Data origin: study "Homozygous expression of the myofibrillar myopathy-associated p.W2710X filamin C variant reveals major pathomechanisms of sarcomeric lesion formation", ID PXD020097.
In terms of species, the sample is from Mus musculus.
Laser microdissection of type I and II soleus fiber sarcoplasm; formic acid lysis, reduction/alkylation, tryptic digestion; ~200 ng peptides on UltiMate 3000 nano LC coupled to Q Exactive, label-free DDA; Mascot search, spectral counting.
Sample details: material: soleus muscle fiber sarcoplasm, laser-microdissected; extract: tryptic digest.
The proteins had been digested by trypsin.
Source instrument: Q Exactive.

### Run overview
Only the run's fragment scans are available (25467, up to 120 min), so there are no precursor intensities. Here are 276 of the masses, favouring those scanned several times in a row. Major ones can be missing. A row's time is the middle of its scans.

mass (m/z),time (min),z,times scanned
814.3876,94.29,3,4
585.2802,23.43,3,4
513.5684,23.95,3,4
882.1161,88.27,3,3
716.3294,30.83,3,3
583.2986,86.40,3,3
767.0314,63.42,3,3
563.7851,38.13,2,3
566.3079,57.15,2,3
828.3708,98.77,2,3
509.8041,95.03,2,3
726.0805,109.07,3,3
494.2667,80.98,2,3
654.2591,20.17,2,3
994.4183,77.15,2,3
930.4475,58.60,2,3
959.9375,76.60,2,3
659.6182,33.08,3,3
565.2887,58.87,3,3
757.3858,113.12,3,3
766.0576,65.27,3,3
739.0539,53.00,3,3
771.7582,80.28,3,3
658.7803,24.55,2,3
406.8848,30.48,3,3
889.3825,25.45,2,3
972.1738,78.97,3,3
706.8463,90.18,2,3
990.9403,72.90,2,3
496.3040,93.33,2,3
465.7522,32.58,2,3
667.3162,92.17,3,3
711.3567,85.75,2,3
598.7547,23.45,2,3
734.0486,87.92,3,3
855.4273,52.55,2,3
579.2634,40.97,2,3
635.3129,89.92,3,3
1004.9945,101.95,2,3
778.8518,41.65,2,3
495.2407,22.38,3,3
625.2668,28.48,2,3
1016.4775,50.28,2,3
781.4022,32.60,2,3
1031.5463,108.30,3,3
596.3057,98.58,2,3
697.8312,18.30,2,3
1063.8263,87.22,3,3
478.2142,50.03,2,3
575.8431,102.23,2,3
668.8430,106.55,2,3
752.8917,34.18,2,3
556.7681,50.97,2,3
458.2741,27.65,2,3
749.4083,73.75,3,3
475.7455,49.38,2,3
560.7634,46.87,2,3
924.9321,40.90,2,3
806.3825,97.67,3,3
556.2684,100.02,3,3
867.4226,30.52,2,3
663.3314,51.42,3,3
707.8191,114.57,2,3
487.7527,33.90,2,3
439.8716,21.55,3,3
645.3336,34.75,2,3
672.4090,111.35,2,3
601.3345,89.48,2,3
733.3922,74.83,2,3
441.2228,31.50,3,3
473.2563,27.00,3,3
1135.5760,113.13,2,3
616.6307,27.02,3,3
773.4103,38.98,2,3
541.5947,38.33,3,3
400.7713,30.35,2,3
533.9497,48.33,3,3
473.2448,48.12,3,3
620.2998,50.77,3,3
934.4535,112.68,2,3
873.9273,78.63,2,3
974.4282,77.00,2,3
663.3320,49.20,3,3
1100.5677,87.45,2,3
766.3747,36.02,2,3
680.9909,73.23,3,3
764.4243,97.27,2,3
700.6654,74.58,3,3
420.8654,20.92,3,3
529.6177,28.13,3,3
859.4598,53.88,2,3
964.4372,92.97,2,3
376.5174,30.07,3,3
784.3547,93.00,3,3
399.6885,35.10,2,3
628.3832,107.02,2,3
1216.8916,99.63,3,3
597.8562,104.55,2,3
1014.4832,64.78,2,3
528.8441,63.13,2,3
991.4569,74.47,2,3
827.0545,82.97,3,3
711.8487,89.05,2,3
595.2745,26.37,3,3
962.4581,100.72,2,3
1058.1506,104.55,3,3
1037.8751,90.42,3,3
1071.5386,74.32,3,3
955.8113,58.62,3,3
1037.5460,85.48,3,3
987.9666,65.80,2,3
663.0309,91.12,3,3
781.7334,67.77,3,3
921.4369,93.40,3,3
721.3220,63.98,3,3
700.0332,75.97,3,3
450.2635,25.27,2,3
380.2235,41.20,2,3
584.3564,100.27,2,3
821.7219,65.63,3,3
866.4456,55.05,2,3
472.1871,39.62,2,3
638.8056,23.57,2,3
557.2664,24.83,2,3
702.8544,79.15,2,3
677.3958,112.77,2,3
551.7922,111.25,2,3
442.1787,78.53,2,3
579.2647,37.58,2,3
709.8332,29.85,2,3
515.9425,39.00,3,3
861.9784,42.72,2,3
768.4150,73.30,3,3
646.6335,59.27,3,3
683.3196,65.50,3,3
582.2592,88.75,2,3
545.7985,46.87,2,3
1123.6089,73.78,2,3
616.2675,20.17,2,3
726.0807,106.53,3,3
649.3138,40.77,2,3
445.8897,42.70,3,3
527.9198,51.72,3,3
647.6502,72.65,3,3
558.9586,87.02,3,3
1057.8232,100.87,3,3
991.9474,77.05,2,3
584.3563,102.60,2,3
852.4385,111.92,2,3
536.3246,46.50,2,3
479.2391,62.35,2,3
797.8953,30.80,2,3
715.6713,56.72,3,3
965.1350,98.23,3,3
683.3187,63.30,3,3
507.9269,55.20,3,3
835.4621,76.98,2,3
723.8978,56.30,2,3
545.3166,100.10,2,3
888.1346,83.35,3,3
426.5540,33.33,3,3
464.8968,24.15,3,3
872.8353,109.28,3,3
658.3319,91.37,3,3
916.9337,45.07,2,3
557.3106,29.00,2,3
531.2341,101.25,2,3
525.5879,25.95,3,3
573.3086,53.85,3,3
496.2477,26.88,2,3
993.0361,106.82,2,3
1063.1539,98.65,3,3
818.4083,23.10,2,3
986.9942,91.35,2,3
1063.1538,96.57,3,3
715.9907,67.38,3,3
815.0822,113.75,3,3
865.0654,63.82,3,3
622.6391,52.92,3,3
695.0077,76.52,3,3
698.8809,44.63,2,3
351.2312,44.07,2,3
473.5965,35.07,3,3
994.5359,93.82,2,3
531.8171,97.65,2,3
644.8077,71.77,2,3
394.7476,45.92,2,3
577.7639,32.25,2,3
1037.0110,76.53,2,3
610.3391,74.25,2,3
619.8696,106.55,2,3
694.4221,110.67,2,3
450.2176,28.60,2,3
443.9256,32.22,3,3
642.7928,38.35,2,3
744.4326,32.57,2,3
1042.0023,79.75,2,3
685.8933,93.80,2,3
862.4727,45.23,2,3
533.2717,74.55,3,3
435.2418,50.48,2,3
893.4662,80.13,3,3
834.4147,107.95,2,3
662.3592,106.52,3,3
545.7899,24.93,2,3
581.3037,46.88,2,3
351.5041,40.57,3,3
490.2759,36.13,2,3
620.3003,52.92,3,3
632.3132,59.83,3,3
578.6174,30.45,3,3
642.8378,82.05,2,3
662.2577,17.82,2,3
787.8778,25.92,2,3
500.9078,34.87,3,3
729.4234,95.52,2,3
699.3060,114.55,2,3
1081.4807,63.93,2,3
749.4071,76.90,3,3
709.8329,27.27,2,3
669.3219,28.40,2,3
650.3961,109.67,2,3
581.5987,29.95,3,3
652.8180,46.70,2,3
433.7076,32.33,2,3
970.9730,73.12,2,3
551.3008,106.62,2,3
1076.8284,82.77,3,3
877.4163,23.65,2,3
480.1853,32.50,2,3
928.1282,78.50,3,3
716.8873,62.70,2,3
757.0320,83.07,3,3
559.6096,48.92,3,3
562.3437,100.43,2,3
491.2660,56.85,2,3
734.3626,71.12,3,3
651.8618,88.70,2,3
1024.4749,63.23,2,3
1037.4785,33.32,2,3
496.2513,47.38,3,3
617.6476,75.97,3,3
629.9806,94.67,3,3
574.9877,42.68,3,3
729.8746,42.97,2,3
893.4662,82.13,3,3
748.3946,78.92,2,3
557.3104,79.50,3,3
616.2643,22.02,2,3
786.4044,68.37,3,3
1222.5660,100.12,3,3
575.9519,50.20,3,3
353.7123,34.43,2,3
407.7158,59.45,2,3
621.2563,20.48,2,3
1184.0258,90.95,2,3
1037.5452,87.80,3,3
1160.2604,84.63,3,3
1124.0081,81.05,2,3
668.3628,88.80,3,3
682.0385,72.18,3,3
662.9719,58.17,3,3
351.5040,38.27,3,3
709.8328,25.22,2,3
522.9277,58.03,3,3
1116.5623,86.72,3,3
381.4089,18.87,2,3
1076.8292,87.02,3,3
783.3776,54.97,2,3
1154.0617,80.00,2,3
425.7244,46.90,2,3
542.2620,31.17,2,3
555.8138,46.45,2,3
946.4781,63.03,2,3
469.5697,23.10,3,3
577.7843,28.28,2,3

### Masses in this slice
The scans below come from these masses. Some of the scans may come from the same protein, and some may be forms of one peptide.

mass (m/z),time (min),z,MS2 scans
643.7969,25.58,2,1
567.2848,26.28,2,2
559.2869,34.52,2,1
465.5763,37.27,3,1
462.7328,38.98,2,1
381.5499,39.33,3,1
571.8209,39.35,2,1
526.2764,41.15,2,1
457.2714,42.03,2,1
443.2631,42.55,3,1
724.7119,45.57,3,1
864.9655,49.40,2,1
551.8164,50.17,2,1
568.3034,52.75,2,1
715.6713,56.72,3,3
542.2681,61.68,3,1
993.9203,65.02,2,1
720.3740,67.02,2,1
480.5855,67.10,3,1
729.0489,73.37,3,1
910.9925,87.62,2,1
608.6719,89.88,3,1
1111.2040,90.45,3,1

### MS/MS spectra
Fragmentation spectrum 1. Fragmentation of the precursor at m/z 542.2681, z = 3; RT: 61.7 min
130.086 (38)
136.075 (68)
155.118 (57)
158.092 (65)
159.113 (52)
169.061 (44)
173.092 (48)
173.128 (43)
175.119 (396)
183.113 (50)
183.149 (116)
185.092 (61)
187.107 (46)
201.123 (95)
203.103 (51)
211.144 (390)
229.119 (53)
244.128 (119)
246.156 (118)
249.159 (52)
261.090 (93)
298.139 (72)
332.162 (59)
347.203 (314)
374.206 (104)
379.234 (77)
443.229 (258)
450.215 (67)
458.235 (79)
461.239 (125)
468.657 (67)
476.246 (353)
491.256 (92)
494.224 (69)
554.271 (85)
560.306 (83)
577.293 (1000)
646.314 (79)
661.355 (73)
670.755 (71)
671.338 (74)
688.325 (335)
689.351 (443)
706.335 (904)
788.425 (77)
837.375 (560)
Proposed sequence: PLYSVEVMETETAR (0.99)
Peak annotations:
- 136.075: immonium Y
- 158.092: y1-NH3
- 159.113: internal SV-CO
- 173.092: internal TA
- 175.119: y1
- 183.149: a2
- 187.107: internal SV
- 201.123: internal VE-CO
- 211.144: b2
- 229.119: internal VE
- 246.156: y2
- 261.090: internal ME
- 347.203: y3
- 374.206: b3
- 443.229: b4-H2O
- 458.235: y4-H2O
- 461.239: b4
- 476.246: y4
- 560.306: b5
- 577.293: y5
- 661.355: a6
- 671.338: b6-H2O
- 688.325: y6-H2O
- 689.351: b6
- 706.335: y6
- 837.375: y7

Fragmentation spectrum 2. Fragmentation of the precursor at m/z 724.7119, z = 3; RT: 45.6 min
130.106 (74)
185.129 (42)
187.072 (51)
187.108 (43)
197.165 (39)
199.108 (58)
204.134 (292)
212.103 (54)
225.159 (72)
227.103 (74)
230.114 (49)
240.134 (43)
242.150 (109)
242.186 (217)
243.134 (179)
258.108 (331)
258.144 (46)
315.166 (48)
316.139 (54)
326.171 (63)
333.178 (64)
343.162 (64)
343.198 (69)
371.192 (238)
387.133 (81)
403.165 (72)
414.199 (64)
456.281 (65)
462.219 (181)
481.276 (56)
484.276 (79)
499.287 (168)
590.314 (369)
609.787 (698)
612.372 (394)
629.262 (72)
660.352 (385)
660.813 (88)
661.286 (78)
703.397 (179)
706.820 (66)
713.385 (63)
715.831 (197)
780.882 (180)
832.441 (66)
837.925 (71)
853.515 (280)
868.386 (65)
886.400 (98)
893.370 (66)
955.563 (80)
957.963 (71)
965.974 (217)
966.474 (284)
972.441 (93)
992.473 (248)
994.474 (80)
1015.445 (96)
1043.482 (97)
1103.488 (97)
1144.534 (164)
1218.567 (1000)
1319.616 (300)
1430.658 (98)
Proposed sequence: LKGEALLQTPEC[Carbamidomethyl]EIKEEGK (0.99)
Peak annotations:
- 185.129: internal AL
- 187.072: internal GE
- 187.108: y2-NH3
- 199.108: internal TP
- 204.134: y2
- 212.103: internal QT-H2O
- 225.159: b2-NH3
- 227.103: internal PE
- 230.114: internal QT
- 240.134: internal KE-H2O
- 242.150: internal LQ
- 242.186: b2
- 243.134: internal EI
- 258.108: internal GEA
- 258.144: internal KE
- 315.166: y3-H2O
- 333.178: y3
- 343.198: y6-H2O^2
- 371.192: internal GEAL
- 387.133: internal PEC[Carbamidomethyl]
- 403.165: internal C[Carbamidomethyl]EI
- 456.281: internal LLQT
- 462.219: y4
- 481.276: b5-H2O
- 499.287: b5
- 590.314: y5
- 609.787: y10^2
- 612.372: b6
- 629.262: internal PEC[Carbamidomethyl]EI
- 703.397: y6
- 715.831: y12-NH3^2
- 780.882: y13^2
- 832.441: y7
- 853.515: b8
- 965.974: y17^2
- 966.474: y17^2+i
- 992.473: y8
- 1218.567: y10
- 1319.616: y11
- 1430.658: y12-NH3

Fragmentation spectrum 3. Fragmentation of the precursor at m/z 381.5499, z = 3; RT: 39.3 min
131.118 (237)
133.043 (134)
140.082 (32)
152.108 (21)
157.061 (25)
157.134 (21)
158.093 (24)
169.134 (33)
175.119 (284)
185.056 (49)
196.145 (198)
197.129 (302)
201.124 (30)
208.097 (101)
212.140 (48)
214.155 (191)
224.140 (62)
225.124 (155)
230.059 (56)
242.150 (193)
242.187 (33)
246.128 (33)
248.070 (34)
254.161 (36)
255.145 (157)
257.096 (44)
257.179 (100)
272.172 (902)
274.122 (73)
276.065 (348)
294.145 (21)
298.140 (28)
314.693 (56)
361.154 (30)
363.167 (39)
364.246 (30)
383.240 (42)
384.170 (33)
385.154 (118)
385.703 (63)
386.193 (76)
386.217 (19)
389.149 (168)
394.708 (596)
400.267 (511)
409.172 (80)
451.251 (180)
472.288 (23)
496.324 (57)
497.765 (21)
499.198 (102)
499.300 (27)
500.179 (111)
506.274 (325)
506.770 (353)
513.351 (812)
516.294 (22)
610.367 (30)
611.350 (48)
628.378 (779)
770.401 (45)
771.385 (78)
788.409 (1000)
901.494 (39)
Proposed sequence: LQIC[Carbamidomethyl]DIKPR (0.99)
Peak annotations:
- 133.043: immonium C(cam)
- 158.093: y1-NH3
- 175.119: y1
- 214.155: a2
- 224.140: b2-H2O
- 225.124: b2-NH3
- 242.150: b2
- 242.187: internal IK
- 246.128: internal IC[Carbamidomethyl]-CO
- 248.070: internal C[Carbamidomethyl]D-CO
- 254.161: y2-H2O
- 255.145: y2-NH3
- 257.179: y4^2
- 272.172: y2
- 274.122: internal IC[Carbamidomethyl]
- 276.065: internal C[Carbamidomethyl]D
- 314.693: y5^2
- 383.240: y3-NH3
- 385.703: y6-H2O^2
- 386.193: y6-NH3^2
- 389.149: internal IC[Carbamidomethyl]D
- 394.708: y6^2
- 400.267: y3
- 451.251: y7^2
- 496.324: y4-NH3
- 506.274: y8-H2O^2
- 506.770: y8-NH3^2
- 513.351: y4
- 610.367: y5-H2O
- 611.350: y5-NH3
- 628.378: y5
- 770.401: y6-H2O
- 771.385: y6-NH3
- 788.409: y6
- 901.494: y7

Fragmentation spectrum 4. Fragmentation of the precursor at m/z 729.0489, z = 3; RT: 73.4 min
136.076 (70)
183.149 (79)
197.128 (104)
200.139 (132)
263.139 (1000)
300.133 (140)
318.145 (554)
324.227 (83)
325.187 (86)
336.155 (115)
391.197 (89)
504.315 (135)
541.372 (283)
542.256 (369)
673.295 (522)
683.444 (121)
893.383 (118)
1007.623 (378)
Proposed sequence: [Carbamidomethyl]-VAAENMYGVGEPVQAAPIIAK (0.40)
Peak annotations:
- 136.076: immonium Y
- 197.128: internal PV
- 200.139: a2
- 324.227: internal PII
- 325.187: internal PVQ
- 504.315: y10^2
- 541.372: y5
- 542.256: b5
- 673.295: b6
- 683.444: y7
- 893.383: b8
- 1007.623: y10

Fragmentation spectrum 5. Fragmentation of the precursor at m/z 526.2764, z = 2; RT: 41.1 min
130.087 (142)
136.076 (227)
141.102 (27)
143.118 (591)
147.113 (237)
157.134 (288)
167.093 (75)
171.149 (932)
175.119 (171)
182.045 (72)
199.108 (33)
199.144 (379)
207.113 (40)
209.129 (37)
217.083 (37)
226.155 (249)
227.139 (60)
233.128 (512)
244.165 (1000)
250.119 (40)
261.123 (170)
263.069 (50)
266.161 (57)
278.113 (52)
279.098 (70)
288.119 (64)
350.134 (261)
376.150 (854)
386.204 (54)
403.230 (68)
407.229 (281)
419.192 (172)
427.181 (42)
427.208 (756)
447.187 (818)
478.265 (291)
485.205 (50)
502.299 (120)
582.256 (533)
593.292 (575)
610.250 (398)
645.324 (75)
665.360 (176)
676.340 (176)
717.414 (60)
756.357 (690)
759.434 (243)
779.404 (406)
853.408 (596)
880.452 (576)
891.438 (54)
Proposed sequence: VVPYDAYPK (0.99)
Peak annotations:
- 130.087: y1-NH3
- 136.076: immonium Y
- 147.113: y1
- 171.149: a2
- 199.144: b2
- 226.155: y2-H2O
- 227.139: y2-NH3
- 233.128: internal PY-CO
- 244.165: y2
- 261.123: internal PY
- 279.098: internal YD
- 350.134: internal YDA
- 376.150: internal PYD
- 407.229: y3
- 427.208: y7^2
- 447.187: internal PYDA
- 478.265: y4
- 593.292: y5
- 610.250: internal PYDAY
- 645.324: b6
- 756.357: y6
- 853.408: y7

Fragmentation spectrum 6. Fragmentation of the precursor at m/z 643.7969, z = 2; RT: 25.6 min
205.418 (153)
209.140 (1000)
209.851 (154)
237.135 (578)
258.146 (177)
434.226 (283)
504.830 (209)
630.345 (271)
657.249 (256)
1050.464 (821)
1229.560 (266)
Proposed sequence: HVEMC[Carbamidomethyl]PVGTEK (0.85)
Peak annotations:
- 209.140: a2
- 237.135: b2
- 258.146: y2-H2O
- 434.226: y4
- 630.345: y6
- 657.249: b5
- 1050.464: y9

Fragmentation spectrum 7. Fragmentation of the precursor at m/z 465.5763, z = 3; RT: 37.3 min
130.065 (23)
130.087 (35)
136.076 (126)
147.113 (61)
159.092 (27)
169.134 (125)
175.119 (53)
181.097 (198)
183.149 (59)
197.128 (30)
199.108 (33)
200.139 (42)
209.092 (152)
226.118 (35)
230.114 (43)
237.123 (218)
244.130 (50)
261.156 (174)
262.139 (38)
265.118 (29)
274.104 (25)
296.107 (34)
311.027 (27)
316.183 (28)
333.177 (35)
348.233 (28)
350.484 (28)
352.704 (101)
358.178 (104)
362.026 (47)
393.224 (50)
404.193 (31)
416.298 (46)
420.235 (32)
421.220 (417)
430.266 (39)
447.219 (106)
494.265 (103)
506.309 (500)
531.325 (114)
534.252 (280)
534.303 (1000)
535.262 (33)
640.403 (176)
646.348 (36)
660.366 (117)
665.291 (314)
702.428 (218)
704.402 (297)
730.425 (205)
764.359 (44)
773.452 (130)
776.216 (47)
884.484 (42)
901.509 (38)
Proposed sequence: RTYIPVMSGENK (0.99)
Peak annotations:
- 130.087: y1-NH3
- 136.076: immonium Y
- 147.113: y1
- 169.134: internal PV-CO
- 197.128: internal PV
- 237.123: internal TY-CO
- 244.130: y2-NH3
- 261.156: y2
- 265.118: internal TY
- 274.104: internal SGE
- 316.183: b5^2
- 393.224: a3
- 404.193: b3-NH3
- 421.220: b3
- 447.219: y4
- 506.309: a4
- 534.252: y5
- 534.303: b4
- 665.291: y6
- 702.428: a6
- 730.425: b6
- 764.359: y7

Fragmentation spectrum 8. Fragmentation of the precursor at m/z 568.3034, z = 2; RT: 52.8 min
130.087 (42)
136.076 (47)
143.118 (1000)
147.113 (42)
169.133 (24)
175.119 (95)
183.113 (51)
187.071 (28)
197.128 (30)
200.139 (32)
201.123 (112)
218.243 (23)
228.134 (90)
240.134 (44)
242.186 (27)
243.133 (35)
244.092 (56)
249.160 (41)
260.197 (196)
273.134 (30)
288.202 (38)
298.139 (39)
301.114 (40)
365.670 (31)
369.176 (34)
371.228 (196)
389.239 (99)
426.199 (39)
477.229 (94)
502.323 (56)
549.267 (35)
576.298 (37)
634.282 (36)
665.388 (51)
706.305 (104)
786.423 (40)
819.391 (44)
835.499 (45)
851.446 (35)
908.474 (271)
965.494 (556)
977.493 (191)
Proposed sequence: [Carbamidomethyl]-IGGGEYIELK (0.75)
Peak annotations:
- 130.087: y1-NH3
- 136.076: immonium Y
- 143.118: a1
- 147.113: y1
- 187.071: internal GE
- 200.139: a2
- 228.134: b2
- 242.186: y2-H2O
- 243.133: internal IE
- 244.092: internal GGE
- 260.197: y2
- 301.114: internal GGGE
- 371.228: y3-H2O
- 389.239: y3
- 502.323: y4
- 634.282: b6
- 665.388: y5
- 851.446: y7
- 908.474: y8
- 965.494: y9

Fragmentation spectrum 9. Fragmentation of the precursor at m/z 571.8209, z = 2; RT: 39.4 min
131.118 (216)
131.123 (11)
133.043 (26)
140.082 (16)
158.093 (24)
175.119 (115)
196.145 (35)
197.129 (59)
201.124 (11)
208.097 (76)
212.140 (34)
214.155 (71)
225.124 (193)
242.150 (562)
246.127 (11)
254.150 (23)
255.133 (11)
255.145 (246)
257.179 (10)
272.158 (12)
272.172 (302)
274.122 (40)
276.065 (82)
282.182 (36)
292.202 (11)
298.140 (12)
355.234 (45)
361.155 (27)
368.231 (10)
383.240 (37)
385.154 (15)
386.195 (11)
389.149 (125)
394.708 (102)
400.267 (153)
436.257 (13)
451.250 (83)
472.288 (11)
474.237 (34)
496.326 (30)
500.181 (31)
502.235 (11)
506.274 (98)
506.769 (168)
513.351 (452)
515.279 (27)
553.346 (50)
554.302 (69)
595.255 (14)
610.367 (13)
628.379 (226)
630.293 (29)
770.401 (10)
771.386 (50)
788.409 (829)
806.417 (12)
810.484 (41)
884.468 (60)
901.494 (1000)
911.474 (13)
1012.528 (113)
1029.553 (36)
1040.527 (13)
The same neutral mass as scan 3, in a different charge state and at about the same time. The peaks in common include scan 3's y3, y4, y4^2, y5, y6, y6^2, y7 and y7^2.
Proposed sequence: LQIC[Carbamidomethyl]DIKPR (0.99)
Peak annotations:
- 133.043: immonium C(cam)
- 158.093: y1-NH3
- 175.119: y1
- 214.155: a2
- 225.124: b2-NH3
- 242.150: b2
- 246.127: internal IC[Carbamidomethyl]-CO
- 255.145: y2-NH3
- 257.179: y4^2
- 272.172: y2
- 274.122: internal IC[Carbamidomethyl]
- 276.065: internal C[Carbamidomethyl]D
- 355.234: b3
- 383.240: y3-NH3
- 386.195: y6-NH3^2
- 389.149: internal IC[Carbamidomethyl]D
- 394.708: y6^2
- 400.267: y3
- 451.250: y7^2
- 496.326: y4-NH3
- 502.235: internal IC[Carbamidomethyl]DI
- 506.274: y8-H2O^2
- 506.769: y8-NH3^2
- 513.351: y4
- 515.279: y8^2
- 610.367: y5-H2O
- 628.379: y5
- 630.293: b5
- 770.401: y6-H2O
- 771.386: y6-NH3
- 788.409: y6
- 884.468: y7-NH3
- 901.494: y7
- 1012.528: y8-NH3
- 1029.553: y8

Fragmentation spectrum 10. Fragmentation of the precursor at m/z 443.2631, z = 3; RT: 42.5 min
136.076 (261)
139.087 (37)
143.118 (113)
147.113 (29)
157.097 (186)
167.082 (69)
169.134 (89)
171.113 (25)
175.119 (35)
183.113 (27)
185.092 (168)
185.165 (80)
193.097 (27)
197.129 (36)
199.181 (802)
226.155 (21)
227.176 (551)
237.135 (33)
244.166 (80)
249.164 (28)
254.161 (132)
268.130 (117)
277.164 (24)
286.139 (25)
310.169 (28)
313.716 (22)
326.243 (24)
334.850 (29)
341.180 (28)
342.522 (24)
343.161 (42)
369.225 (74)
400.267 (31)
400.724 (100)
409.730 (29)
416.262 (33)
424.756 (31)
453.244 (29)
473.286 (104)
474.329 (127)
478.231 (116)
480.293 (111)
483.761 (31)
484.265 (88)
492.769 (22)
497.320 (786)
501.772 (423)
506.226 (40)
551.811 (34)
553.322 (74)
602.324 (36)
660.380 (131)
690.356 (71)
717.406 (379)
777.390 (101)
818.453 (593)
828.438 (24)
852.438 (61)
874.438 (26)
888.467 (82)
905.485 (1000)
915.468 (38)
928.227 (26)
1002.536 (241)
Proposed sequence: ILVPSTGYPRPK (0.99)
Peak annotations:
- 136.076: immonium Y
- 147.113: y1
- 157.097: internal PS-CO
- 167.082: internal PS-H2O
- 169.134: internal VP-CO
- 185.092: internal PS
- 197.129: internal VP
- 199.181: a2
- 226.155: y2-H2O
- 227.176: b2
- 244.166: y2
- 249.164: y4^2
- 254.161: internal PR
- 268.130: internal PST-H2O
- 286.139: internal PST
- 326.243: b3
- 334.850: y9^3
- 343.161: internal PSTG
- 400.267: y3
- 400.724: y7-H2O^2
- 409.730: y7^2
- 453.244: y8^2
- 480.293: y4-NH3
- 492.769: y9-H2O^2
- 497.320: y4
- 501.772: y9^2
- 506.226: internal PSTGY
- 660.380: y5
- 717.406: y6
- 818.453: y7
- 905.485: y8
- 1002.536: y9

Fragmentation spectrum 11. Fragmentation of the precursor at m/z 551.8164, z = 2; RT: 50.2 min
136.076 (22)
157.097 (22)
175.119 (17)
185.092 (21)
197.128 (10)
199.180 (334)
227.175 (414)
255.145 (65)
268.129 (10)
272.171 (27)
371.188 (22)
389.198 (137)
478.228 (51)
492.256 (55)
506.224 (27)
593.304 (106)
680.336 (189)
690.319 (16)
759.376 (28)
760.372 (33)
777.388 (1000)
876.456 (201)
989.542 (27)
Against scan 10, this peptide measures about 225.15 Da lighter. Recurring here: that scan's b2. Moved by the same mass: scan 10's y3 to 175.119 (y1 here), y4 to 272.171 (y2 here), y6 to 492.256 (y4 here), y7 to 593.304 (y5 here), y8 to 680.336 (y6 here).
Proposed sequence: ILVPSTGYPR (0.99)
Peak annotations:
- 136.076: immonium Y
- 157.097: internal PS-CO
- 175.119: y1
- 185.092: internal PS
- 197.128: internal VP
- 199.180: a2
- 227.175: b2
- 255.145: y2-NH3
- 272.171: y2
- 389.198: y7^2
- 492.256: y4
- 506.224: internal PSTGY
- 593.304: y5
- 680.336: y6
- 759.376: y7-H2O
- 777.388: y7
- 876.456: y8
- 989.542: y9

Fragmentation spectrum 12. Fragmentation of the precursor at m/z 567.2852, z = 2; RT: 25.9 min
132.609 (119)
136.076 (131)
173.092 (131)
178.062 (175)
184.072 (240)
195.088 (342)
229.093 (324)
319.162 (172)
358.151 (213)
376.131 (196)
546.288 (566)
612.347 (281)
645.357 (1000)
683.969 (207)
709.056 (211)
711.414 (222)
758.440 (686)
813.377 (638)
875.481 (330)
Proposed sequence: NNM[Oxidation]IVVQGDK (0.99)
Peak annotations:
- 229.093: b2
- 319.162: y3
- 376.131: b3
- 546.288: y5
- 645.357: y6
- 758.440: y7

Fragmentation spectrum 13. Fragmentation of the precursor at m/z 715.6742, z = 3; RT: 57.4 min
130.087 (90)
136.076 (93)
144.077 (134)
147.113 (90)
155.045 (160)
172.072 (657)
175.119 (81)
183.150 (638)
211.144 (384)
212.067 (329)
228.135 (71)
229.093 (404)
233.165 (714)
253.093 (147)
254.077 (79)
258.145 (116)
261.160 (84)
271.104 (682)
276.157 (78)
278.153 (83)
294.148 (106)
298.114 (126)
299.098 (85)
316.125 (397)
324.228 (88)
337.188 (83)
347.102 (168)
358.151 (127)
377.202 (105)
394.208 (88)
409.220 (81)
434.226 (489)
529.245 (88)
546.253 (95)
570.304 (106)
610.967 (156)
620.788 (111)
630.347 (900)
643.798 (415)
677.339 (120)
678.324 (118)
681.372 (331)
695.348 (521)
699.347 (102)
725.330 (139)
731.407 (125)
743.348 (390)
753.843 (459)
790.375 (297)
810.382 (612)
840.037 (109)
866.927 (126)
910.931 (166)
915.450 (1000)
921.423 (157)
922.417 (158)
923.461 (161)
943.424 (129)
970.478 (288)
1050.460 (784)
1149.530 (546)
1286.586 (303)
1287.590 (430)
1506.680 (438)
Against scan 6, the neutral mass is about 858.42 Da heavier. The peaks in common include that scan's y4, y6 and y9.
Proposed sequence: NGGSPIIGYHVEMC[Carbamidomethyl]PVGTEK (0.99)
Peak annotations:
- 130.087: y1-NH3
- 136.076: immonium Y
- 144.077: a2
- 147.113: y1
- 155.045: b2-NH3
- 172.072: b2
- 183.150: internal PI-CO
- 211.144: internal PI
- 212.067: b3-NH3
- 229.093: b3
- 258.145: y2-H2O
- 276.157: y2
- 298.114: b4-H2O
- 299.098: b4-NH3
- 316.125: b4
- 324.228: internal PII
- 358.151: internal GYH
- 377.202: y3
- 434.226: y4
- 529.245: internal YHVE
- 630.347: y6
- 643.798: y11^2
- 678.324: b13^2
- 681.372: internal PIIGYH
- 725.330: y12^2
- 753.843: y13^2
- 790.375: y7
- 810.382: y14^2
- 866.927: y15^2
- 915.450: y16^2
- 921.423: y8
- 1050.460: y9
- 1149.530: y10
- 1286.586: y11
- 1287.590: y11+i
- 1506.680: y13

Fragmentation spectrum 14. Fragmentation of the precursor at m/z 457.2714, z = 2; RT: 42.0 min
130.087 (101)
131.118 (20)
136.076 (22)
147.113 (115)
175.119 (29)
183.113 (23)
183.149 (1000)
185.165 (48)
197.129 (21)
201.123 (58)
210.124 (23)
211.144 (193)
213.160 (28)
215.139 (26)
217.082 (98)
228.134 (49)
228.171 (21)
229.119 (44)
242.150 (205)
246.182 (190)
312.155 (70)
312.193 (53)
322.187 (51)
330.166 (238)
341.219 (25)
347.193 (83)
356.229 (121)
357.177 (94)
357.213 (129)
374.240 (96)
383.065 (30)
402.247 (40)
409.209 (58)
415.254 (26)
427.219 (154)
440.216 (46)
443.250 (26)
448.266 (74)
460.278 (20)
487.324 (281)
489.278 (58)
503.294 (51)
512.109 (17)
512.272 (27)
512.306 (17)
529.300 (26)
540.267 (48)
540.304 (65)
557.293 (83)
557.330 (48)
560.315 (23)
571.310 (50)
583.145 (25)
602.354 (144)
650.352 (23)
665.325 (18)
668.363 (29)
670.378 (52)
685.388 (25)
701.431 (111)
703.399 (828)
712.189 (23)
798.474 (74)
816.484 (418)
Proposed sequence: PLTDLQVK (0.99)
Peak annotations:
- 130.087: y1-NH3
- 147.113: y1
- 183.149: a2
- 197.129: internal LT-H2O
- 201.123: internal DL-CO
- 211.144: b2
- 215.139: internal LT
- 217.082: internal TD
- 228.134: internal QV
- 228.171: y2-H2O
- 229.119: internal DL
- 242.150: internal LQ
- 246.182: y2
- 312.155: internal LTD-H2O
- 312.193: b3
- 330.166: internal LTD
- 341.219: internal LQV
- 356.229: y3-H2O
- 357.177: internal DLQ
- 357.213: y3-NH3
- 374.240: y3
- 409.209: b4-H2O
- 427.219: b4
- 443.250: internal LTDL
- 448.266: prec-H2O^2
- 487.324: y4
- 512.306: a5
- 540.304: b5
- 602.354: y5
- 650.352: b6-H2O
- 668.363: b6
- 685.388: y6-H2O
- 703.399: y6
- 798.474: y7-H2O
- 816.484: y7

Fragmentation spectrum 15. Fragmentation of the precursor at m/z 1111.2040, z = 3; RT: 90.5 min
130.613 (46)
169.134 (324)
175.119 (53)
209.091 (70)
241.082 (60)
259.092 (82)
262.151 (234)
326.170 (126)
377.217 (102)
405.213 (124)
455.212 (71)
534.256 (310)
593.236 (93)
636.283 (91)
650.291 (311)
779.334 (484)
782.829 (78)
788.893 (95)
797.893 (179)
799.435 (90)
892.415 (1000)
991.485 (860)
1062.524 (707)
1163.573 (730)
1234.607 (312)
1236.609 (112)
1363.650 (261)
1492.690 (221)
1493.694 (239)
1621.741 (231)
Proposed sequence: EPPVEFTKPLEDQTVEEEATAVLEC[Carbamidomethyl]EVSR (0.90)
Peak annotations:
- 175.119: y1
- 209.091: b2-H2O
- 241.082: internal EE-H2O
- 259.092: internal EE
- 262.151: y2
- 326.170: internal PVE
- 377.217: internal FTK
- 405.213: b4-H2O
- 455.212: internal PLED
- 534.256: b5-H2O
- 650.291: y5
- 779.334: y6
- 892.415: y7
- 991.485: y8
- 1062.524: y9
- 1163.573: y10
- 1234.607: y11
- 1363.650: y12
- 1492.690: y13
- 1493.694: y13+i
- 1621.741: y14

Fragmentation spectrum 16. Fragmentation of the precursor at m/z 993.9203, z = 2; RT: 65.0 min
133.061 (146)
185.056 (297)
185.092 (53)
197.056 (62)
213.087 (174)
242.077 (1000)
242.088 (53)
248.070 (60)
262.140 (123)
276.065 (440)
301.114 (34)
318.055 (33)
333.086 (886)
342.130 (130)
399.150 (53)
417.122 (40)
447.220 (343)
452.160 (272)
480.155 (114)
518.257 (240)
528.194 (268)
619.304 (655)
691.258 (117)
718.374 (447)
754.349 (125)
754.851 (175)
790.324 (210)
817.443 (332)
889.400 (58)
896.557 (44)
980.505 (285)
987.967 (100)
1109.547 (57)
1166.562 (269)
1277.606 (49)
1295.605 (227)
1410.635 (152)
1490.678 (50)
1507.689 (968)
Proposed sequence: DC[Carbamidomethyl]GFPDEGEYVVTAGQDK (0.99)
Peak annotations:
- 185.092: internal PD-CO
- 213.087: internal PD
- 248.070: a2
- 262.140: y2
- 276.065: b2
- 301.114: internal GQD
- 333.086: b3
- 342.130: internal PDE
- 399.150: internal PDEG
- 447.220: y4
- 452.160: a4
- 480.155: b4
- 518.257: y5
- 528.194: internal PDEGE
- 619.304: y6
- 691.258: internal PDEGEY
- 718.374: y7
- 754.349: y14^2
- 754.851: y14^2+i
- 817.443: y8
- 980.505: y9
- 1109.547: y10
- 1166.562: y11
- 1277.606: y12-H2O
- 1295.605: y12
- 1410.635: y13
- 1507.689: y14

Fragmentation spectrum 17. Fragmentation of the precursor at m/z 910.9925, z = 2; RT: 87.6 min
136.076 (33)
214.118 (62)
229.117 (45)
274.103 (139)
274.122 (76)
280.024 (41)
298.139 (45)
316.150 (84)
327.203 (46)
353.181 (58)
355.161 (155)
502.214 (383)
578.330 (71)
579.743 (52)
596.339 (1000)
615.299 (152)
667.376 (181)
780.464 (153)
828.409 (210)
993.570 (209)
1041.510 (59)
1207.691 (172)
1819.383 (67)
Proposed sequence: [Formyl]-SISGEINVNVIAPPSAPK (0.40)
Peak annotations:
- 214.118: internal NV
- 229.117: b2
- 274.103: internal SGE
- 298.139: b3-H2O
- 316.150: b3
- 327.203: internal INV
- 353.181: internal APPS
- 355.161: b4-H2O
- 502.214: b5
- 578.330: y6-H2O
- 596.339: y6
- 615.299: b6
- 667.376: y7
- 780.464: y8
- 828.409: b8
- 993.570: y10
- 1041.510: b10

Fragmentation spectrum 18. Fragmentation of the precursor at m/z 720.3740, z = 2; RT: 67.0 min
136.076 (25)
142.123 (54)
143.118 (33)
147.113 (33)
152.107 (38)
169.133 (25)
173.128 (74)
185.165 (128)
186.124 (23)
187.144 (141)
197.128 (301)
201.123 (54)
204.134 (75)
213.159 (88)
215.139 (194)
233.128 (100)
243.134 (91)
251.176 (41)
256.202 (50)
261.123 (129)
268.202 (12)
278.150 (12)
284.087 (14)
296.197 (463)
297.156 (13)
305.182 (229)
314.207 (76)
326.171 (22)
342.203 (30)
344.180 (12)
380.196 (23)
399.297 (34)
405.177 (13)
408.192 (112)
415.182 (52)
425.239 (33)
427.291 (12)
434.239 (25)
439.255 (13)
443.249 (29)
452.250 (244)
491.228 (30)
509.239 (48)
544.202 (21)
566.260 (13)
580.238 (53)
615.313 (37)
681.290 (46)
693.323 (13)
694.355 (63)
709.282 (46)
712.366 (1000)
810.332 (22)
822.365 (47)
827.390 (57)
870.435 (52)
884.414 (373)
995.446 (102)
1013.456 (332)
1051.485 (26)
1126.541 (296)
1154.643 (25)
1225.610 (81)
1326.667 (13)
Proposed sequence: LTVLEGDPYFTGK (0.99)
Peak annotations:
- 136.076: immonium Y
- 147.113: y1
- 173.128: internal TV-CO
- 185.165: internal VL-CO
- 186.124: y2-H2O
- 187.144: a2
- 197.128: b2-H2O
- 201.123: internal TV
- 204.134: y2
- 213.159: internal VL
- 215.139: b2
- 233.128: internal PY-CO
- 243.134: internal LE
- 261.123: internal PY
- 296.197: b3-H2O
- 305.182: y3
- 314.207: b3
- 342.203: internal VLE
- 399.297: a4
- 408.192: internal PYF
- 415.182: internal LEGD
- 427.291: b4
- 434.239: y4-H2O
- 443.249: internal TVLE
- 452.250: y4
- 509.239: internal PYFT
- 566.260: internal PYFTG
- 615.313: y5
- 694.355: y6-H2O
- 712.366: y6
- 827.390: y7
- 884.414: y8
- 995.446: y9-H2O
- 1013.456: y9
- 1126.541: y10
- 1225.610: y11
- 1326.667: y12

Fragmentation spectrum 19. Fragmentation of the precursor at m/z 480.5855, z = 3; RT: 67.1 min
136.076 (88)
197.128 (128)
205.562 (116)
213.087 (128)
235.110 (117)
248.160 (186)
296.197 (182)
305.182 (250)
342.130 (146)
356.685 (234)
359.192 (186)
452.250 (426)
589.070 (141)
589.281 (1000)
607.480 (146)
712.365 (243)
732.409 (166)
Same neutral mass as scan 18, in a different charge state and at about the same time. Shared peaks include scan 18's y3, y4 and y6.
Proposed sequence: LTVLEGDPYFTGK (0.90)
Peak annotations:
- 136.076: immonium Y
- 197.128: b2-H2O
- 296.197: b3-H2O
- 305.182: y3
- 356.685: y6^2
- 452.250: y4
- 712.365: y6

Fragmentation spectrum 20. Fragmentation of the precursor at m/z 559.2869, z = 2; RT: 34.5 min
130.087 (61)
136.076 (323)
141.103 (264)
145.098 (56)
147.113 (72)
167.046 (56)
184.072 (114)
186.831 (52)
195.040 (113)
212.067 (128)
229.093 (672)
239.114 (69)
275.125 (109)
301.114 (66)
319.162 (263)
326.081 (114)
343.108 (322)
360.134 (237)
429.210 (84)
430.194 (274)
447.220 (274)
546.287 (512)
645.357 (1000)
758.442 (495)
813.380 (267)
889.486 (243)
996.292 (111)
Compared with scan 12, this peptide measures about 16.00 Da lighter. Recurring here: that scan's b2, y3, y5, y6 and y7. Shifted by that mass: scan 12's b3 to 360.134.
Proposed sequence: NNMIVVQGDK (0.99)
Peak annotations:
- 130.087: y1-NH3
- 147.113: y1
- 212.067: b2-NH3
- 229.093: b2
- 301.114: internal QGD
- 319.162: y3
- 343.108: b3-NH3
- 360.134: b3
- 429.210: y4-H2O
- 430.194: y4-NH3
- 447.220: y4
- 546.287: y5
- 645.357: y6
- 758.442: y7
- 889.486: y8

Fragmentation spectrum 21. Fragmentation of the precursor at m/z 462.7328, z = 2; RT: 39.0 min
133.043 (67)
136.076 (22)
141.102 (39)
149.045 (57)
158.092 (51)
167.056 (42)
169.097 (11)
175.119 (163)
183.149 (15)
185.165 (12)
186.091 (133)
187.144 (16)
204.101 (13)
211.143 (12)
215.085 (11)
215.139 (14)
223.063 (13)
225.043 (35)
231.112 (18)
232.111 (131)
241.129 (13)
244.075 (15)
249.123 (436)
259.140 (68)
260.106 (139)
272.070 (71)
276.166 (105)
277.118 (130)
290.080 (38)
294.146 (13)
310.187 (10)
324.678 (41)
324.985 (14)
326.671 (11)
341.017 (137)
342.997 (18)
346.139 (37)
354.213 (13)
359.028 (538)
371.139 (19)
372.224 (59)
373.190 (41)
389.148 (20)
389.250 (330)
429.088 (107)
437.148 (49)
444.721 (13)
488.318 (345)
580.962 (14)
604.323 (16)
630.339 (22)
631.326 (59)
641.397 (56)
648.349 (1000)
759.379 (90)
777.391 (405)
Proposed sequence: FEC[Carbamidomethyl]VLTR (0.99)
Peak annotations:
- 133.043: immonium C(cam)
- 158.092: y1-NH3
- 175.119: y1
- 187.144: internal LT-CO
- 215.139: internal LT
- 232.111: internal C[Carbamidomethyl]V-CO
- 249.123: a2
- 259.140: y2-NH3
- 260.106: internal C[Carbamidomethyl]V
- 272.070: internal EC[Carbamidomethyl]-H2O
- 276.166: y2
- 277.118: b2
- 290.080: internal EC[Carbamidomethyl]
- 324.678: y5^2
- 371.139: internal EC[Carbamidomethyl]V-H2O
- 372.224: y3-NH3
- 373.190: internal C[Carbamidomethyl]VL
- 389.148: internal EC[Carbamidomethyl]V
- 389.250: y3
- 437.148: b3
- 488.318: y4
- 630.339: y5-H2O
- 631.326: y5-NH3
- 648.349: y5
- 759.379: y6-H2O
- 777.391: y6

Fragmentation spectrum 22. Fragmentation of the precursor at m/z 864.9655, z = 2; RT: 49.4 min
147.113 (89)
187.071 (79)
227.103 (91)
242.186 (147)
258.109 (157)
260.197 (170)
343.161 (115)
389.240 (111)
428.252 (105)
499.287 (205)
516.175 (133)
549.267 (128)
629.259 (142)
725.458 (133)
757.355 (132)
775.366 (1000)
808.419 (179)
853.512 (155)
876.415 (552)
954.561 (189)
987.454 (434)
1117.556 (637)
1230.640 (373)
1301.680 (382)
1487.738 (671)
Relative to scan 2, this peptide measures about 443.20 Da lighter. Recurring here: scan 2's b2, b5 and b8. Moved by the same mass: that scan's y5 to 147.113 (y1 here), y6 to 260.197 (y2 here), y7 to 389.240 (y3 here), y8 to 549.267 (y4 here), y10 to 775.366 (y6 here).
Proposed sequence: LKGEALLQTPEC[Carbamidomethyl]EIK (0.99)
Peak annotations:
- 147.113: y1
- 187.071: internal GE
- 227.103: internal PE
- 242.186: b2
- 258.109: internal GEA
- 260.197: y2
- 389.240: y3
- 428.252: b4
- 499.287: b5
- 516.175: internal PEC[Carbamidomethyl]E
- 549.267: y4
- 629.259: internal PEC[Carbamidomethyl]EI
- 725.458: b7
- 757.355: y6-H2O
- 775.366: y6
- 808.419: y14^2
- 853.512: b8
- 876.415: y7
- 954.561: b9
- 987.454: y8-NH3
- 1117.556: y9
- 1230.640: y10
- 1301.680: y11
- 1487.738: y13

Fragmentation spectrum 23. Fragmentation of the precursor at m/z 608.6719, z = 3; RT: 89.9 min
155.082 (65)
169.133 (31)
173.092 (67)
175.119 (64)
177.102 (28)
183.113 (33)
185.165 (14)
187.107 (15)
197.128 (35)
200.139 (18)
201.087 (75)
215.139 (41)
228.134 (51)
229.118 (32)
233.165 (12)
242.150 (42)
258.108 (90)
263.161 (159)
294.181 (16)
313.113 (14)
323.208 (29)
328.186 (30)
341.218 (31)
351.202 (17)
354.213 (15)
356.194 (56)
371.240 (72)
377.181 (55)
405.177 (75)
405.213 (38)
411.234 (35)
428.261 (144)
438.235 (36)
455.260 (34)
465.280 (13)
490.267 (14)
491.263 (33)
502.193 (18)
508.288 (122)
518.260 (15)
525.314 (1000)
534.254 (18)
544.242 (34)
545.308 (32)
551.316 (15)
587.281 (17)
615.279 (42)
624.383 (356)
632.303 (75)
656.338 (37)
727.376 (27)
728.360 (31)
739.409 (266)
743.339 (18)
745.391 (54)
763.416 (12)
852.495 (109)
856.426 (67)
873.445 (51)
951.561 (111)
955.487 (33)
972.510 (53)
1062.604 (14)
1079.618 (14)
Proposed sequence: AEGFINLQVIDVPGPVR (0.99)
Peak annotations:
- 155.082: internal PG
- 169.133: internal VP-CO
- 173.092: a2
- 175.119: y1
- 197.128: internal VP
- 200.139: internal IN-CO
- 201.087: b2
- 228.134: internal IN
- 229.118: internal ID
- 242.150: internal LQ
- 258.108: b3
- 263.161: y5^2
- 328.186: internal VID
- 341.218: internal INL
- 351.202: internal VPGP
- 354.213: y3-NH3
- 356.194: internal NLQ
- 371.240: y3
- 377.181: a4
- 405.177: b4
- 411.234: y4-NH3
- 428.261: y4
- 455.260: internal NLQV
- 490.267: a5
- 508.288: y5-NH3
- 518.260: b5
- 525.314: y5
- 615.279: b6-NH3
- 624.383: y6
- 632.303: b6
- 727.376: b7-H2O
- 728.360: b7-NH3
- 739.409: y7
- 745.391: b7
- 852.495: y8
- 856.426: b8-NH3
- 873.445: b8
- 951.561: y9
- 955.487: b9-NH3
- 972.510: b9
- 1079.618: y10

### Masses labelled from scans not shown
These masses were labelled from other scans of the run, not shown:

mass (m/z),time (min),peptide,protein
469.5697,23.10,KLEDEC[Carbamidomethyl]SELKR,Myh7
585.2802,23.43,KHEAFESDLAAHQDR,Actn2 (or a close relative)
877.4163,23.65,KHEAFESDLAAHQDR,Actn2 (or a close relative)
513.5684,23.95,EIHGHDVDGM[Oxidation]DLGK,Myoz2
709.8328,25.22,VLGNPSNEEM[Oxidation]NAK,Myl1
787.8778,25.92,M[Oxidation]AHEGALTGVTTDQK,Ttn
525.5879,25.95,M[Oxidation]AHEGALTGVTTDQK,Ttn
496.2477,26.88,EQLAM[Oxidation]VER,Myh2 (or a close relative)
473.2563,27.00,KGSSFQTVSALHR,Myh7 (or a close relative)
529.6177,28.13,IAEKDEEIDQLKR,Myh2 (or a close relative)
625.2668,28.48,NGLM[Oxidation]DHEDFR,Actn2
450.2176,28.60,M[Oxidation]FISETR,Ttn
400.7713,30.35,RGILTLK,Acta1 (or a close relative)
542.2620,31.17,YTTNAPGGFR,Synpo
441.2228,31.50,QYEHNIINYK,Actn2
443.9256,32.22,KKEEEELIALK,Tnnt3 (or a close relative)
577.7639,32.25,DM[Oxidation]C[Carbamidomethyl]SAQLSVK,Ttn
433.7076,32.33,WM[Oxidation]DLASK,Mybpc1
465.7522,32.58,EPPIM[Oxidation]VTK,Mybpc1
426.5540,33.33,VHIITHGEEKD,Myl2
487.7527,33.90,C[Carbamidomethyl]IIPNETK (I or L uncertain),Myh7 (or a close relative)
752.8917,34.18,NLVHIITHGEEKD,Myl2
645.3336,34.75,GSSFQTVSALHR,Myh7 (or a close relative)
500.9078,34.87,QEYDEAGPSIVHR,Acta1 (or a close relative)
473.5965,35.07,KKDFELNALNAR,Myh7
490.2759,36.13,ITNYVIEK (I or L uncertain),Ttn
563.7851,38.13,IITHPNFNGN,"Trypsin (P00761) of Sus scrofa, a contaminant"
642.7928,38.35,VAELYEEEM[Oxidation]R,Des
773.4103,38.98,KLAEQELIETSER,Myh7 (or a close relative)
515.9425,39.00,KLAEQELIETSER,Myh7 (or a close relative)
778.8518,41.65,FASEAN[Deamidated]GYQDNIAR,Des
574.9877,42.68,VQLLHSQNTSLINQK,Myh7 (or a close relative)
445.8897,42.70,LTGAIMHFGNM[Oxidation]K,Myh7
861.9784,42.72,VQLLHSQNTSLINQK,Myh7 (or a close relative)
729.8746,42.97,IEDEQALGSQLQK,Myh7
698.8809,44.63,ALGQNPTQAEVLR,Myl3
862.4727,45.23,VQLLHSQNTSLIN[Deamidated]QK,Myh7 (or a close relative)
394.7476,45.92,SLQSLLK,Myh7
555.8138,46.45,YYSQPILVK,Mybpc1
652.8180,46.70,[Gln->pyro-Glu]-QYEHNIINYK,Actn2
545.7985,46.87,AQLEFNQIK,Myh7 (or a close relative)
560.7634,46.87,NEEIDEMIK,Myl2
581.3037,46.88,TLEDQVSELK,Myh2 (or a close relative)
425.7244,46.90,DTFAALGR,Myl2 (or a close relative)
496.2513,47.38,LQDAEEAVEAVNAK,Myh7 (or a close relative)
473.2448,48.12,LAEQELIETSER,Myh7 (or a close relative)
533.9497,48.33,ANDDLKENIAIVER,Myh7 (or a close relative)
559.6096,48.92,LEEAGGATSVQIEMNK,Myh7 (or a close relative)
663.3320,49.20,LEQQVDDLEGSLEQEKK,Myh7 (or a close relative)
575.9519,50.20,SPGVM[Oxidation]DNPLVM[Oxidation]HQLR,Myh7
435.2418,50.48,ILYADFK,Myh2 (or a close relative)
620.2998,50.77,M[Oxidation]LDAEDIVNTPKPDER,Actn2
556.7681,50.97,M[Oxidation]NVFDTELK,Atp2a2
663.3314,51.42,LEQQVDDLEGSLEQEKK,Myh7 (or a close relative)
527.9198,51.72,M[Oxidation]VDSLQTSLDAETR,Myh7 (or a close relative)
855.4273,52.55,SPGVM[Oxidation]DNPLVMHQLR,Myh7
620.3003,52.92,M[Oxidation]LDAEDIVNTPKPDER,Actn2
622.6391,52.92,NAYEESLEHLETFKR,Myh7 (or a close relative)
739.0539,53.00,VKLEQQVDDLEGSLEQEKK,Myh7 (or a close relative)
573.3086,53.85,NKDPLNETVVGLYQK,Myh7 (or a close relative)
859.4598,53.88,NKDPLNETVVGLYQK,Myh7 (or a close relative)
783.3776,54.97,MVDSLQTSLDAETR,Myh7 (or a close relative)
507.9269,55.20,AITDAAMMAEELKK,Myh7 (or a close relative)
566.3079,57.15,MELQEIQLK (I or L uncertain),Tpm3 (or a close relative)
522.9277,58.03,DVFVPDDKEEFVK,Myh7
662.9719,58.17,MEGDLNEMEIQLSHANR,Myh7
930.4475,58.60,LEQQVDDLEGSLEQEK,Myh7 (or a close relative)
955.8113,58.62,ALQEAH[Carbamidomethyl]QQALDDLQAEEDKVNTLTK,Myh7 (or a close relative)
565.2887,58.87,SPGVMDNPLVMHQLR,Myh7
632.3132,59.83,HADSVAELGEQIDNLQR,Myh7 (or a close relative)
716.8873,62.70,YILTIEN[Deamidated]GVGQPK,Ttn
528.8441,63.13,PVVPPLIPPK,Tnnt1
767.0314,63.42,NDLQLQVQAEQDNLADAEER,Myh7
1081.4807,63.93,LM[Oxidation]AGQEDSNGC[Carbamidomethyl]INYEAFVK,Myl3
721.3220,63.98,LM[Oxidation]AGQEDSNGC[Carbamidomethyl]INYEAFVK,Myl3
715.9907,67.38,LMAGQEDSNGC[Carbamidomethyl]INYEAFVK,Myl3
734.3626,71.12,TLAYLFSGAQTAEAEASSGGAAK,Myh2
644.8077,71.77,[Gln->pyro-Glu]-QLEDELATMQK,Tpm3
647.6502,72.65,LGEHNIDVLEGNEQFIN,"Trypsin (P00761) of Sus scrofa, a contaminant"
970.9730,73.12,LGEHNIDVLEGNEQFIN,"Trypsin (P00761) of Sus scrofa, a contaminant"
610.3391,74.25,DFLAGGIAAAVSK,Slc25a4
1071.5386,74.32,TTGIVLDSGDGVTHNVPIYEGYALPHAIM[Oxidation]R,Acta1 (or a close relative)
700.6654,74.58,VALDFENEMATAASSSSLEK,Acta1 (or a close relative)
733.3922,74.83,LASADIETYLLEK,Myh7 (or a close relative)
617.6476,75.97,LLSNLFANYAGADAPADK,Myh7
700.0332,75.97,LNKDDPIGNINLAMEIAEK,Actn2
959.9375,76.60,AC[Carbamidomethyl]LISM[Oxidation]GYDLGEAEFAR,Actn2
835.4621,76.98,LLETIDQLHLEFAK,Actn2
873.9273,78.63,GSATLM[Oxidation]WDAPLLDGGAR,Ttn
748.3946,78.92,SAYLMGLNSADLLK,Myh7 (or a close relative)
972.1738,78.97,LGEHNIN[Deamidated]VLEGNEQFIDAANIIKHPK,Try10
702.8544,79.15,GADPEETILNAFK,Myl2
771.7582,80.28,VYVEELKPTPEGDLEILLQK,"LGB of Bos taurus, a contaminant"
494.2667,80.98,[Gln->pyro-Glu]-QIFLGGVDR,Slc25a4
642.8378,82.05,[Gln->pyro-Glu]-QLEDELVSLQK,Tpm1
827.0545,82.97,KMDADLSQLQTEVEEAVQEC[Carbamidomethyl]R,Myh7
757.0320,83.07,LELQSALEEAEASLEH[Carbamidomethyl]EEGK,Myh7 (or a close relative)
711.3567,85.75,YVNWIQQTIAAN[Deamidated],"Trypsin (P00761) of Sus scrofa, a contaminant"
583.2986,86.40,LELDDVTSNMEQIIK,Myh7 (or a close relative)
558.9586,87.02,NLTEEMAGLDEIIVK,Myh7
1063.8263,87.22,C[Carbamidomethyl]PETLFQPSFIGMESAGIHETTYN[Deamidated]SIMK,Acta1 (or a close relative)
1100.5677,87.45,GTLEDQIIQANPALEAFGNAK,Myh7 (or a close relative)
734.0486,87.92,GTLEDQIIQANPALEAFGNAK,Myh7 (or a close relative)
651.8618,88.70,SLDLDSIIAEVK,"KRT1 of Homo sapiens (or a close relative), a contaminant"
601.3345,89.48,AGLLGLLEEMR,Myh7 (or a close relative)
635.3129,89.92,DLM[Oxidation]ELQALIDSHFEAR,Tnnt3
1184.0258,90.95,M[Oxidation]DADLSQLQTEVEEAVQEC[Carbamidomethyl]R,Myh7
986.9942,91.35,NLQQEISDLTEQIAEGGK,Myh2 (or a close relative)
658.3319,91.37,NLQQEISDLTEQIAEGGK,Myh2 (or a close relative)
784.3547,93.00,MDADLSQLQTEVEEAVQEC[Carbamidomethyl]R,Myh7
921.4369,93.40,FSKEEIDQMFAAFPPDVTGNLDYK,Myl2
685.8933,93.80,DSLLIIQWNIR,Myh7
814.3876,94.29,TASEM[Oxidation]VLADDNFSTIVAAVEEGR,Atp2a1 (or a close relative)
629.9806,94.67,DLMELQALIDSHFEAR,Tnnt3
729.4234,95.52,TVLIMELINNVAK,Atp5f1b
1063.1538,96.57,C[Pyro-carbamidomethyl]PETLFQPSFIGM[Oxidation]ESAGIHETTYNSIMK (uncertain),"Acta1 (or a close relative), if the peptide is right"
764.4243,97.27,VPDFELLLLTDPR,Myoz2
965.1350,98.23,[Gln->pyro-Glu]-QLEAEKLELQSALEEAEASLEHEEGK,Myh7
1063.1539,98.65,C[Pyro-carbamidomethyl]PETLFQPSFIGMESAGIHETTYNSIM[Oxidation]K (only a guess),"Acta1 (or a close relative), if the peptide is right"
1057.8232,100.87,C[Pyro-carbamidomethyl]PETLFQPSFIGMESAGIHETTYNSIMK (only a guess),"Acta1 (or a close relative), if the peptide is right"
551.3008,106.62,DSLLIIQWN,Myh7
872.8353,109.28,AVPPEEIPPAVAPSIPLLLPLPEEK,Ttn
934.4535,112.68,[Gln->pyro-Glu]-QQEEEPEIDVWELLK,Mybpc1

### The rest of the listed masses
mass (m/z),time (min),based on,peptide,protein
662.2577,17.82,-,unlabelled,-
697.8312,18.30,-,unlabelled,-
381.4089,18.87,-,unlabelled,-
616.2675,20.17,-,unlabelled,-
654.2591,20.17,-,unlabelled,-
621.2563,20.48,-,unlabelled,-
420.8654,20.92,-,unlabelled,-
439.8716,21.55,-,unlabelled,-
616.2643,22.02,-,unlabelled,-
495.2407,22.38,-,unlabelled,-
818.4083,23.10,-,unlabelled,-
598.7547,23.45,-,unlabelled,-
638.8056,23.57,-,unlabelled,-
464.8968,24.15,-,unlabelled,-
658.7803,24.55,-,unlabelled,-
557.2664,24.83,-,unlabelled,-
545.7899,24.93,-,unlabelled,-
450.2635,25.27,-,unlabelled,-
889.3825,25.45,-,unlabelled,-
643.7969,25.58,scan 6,HVEMC[Carbamidomethyl]PVGTEK,Ttn
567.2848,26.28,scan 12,NNM[Oxidation]IVVQGDK,Ttn
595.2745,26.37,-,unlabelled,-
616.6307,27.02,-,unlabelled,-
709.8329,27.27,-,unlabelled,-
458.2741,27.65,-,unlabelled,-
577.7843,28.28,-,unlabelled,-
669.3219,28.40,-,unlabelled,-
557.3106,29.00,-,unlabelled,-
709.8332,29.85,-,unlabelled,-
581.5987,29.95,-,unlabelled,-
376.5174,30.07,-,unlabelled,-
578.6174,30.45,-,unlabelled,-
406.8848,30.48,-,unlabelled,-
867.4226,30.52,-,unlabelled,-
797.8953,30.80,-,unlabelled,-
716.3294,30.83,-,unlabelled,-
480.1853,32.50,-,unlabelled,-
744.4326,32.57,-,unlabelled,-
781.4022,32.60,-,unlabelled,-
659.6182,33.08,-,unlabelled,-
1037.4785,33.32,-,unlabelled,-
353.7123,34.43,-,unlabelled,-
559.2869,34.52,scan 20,NNMIVVQGDK,Ttn
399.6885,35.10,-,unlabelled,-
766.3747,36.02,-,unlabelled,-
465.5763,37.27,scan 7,RTYIPVMSGENK,Ttn
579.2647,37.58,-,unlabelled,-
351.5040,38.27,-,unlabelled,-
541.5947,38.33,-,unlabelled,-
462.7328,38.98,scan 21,FEC[Carbamidomethyl]VLTR,Ttn
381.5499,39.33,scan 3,LQIC[Carbamidomethyl]DIKPR,Ttn
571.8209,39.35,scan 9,LQIC[Carbamidomethyl]DIKPR,Ttn
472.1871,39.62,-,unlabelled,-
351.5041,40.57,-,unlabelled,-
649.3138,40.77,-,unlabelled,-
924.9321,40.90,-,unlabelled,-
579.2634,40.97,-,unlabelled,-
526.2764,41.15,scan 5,VVPYDAYPK,Ttn
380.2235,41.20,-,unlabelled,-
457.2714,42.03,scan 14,PLTDLQVK,Ttn
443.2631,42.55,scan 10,ILVPSTGYPRPK,Ttn
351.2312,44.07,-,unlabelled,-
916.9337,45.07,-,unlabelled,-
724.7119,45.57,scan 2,LKGEALLQTPEC[Carbamidomethyl]EIKEEGK,Ttn
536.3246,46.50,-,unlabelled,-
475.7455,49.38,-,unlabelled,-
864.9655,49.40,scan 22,LKGEALLQTPEC[Carbamidomethyl]EIK,Ttn
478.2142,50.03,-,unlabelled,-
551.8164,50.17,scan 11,ILVPSTGYPR,Ttn
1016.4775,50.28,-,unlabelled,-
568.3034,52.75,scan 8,[Carbamidomethyl]-IGGGEYIELK (uncertain),"Ttn, if the peptide is right"
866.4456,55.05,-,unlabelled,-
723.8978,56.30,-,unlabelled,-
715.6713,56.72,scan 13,NGGSPIIGYHVEMC[Carbamidomethyl]PVGTEK,Ttn
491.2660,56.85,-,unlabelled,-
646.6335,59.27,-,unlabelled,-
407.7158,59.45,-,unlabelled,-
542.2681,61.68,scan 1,PLYSVEVMETETAR,Ttn
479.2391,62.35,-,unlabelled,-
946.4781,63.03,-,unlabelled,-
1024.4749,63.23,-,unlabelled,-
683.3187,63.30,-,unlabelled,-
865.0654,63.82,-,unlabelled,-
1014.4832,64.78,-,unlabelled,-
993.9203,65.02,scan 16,DC[Carbamidomethyl]GFPDEGEYVVTAGQDK,Ttn
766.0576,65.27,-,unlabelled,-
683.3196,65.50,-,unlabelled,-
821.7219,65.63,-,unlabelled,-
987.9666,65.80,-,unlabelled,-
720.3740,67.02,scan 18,LTVLEGDPYFTGK,Ttn
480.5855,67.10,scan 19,LTVLEGDPYFTGK,Ttn
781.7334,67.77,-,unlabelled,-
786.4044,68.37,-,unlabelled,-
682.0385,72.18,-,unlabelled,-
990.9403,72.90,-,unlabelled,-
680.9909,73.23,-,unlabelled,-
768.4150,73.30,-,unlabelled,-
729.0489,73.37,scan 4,[Carbamidomethyl]-VAAENMYGVGEPVQAAPIIAK (only a guess),"Ttn, if the peptide is right"
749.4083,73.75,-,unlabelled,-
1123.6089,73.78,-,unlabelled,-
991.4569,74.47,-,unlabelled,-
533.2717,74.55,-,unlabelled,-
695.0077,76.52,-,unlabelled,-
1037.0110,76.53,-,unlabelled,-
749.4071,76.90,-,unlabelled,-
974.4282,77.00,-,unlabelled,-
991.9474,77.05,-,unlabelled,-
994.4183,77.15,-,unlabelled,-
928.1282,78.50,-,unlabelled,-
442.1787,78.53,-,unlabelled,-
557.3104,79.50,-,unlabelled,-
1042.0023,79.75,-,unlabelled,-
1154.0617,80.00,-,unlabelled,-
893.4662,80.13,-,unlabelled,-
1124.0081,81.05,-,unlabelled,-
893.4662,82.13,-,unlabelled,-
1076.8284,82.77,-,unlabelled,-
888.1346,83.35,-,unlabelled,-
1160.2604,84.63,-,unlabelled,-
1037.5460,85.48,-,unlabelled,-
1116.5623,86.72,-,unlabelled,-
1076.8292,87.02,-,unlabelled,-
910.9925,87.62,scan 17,[Formyl]-SISGEINVNVIAPPSAPK (only a guess),"Ttn, if the peptide is right"
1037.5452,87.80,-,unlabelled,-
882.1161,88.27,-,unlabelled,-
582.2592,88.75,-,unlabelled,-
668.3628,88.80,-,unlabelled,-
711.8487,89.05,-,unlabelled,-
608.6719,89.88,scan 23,AEGFINLQVIDVPGPVR,Ttn
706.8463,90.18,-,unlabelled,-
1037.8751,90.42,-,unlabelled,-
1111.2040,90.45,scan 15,EPPVEFTKPLEDQTVEEEATAVLEC[Carbamidomethyl]EVSR,Ttn
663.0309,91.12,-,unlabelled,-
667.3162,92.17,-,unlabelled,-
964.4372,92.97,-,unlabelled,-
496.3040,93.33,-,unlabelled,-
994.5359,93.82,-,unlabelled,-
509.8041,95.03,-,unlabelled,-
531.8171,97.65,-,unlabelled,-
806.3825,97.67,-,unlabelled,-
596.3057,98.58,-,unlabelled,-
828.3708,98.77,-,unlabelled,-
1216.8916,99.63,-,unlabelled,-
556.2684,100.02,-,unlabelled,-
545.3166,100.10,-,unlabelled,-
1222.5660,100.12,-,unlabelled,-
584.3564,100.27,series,"probably a PEG-type polymer or detergent, one of a series 44.026 Da apart in neutral mass",-
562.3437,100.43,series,"probably a PEG-type polymer or detergent, one of a series 44.026 Da apart in neutral mass",-
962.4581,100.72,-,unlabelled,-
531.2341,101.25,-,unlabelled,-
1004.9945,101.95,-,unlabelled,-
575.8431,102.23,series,"probably a PEG-type polymer or detergent, one of a series 44.026 Da apart in neutral mass",-
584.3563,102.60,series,"probably a PEG-type polymer or detergent, one of a series 44.026 Da apart in neutral mass",-
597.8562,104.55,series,"probably a PEG-type polymer or detergent, one of a series 44.026 Da apart in neutral mass",-
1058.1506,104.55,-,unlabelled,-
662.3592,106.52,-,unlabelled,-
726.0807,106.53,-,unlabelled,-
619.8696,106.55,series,"probably a PEG-type polymer or detergent, one of a series 44.026 Da apart in neutral mass",-
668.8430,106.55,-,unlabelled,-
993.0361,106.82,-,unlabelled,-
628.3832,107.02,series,"probably a PEG-type polymer or detergent, one of a series 44.026 Da apart in neutral mass",-
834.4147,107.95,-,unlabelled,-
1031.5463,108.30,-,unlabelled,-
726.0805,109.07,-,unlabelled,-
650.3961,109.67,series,"probably a PEG-type polymer or detergent, one of a series 44.026 Da apart in neutral mass",-
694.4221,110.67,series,"probably a PEG-type polymer or detergent, one of a series 44.026 Da apart in neutral mass",-
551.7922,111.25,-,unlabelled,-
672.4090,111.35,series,"probably a PEG-type polymer or detergent, one of a series 44.026 Da apart in neutral mass",-
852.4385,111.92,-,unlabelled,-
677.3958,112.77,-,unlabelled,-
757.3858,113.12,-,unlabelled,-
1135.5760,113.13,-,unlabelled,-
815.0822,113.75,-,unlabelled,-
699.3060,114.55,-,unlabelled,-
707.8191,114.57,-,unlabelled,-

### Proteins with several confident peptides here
- Scans 1, 2, 3, 5, 6, 7, 9, 10, 11, 12, 13, 14, 15, 16, 18, 19, 20, 21, 22 and 23: 17 peptides of Titin (Ttn, A2ASS6). These scans cover residues 13294-13300, 13800-13812, 13901-13914, 13930-13948, 14071-14099, 14168-14175, 14583-14600, 14736-14745, 14757-14765, 14809-14817, 14867-14883, 15203-15214, 16100-16119 and 16313-16324 of its 35213 residues. Scans 4, 8 and 17 may belong here too.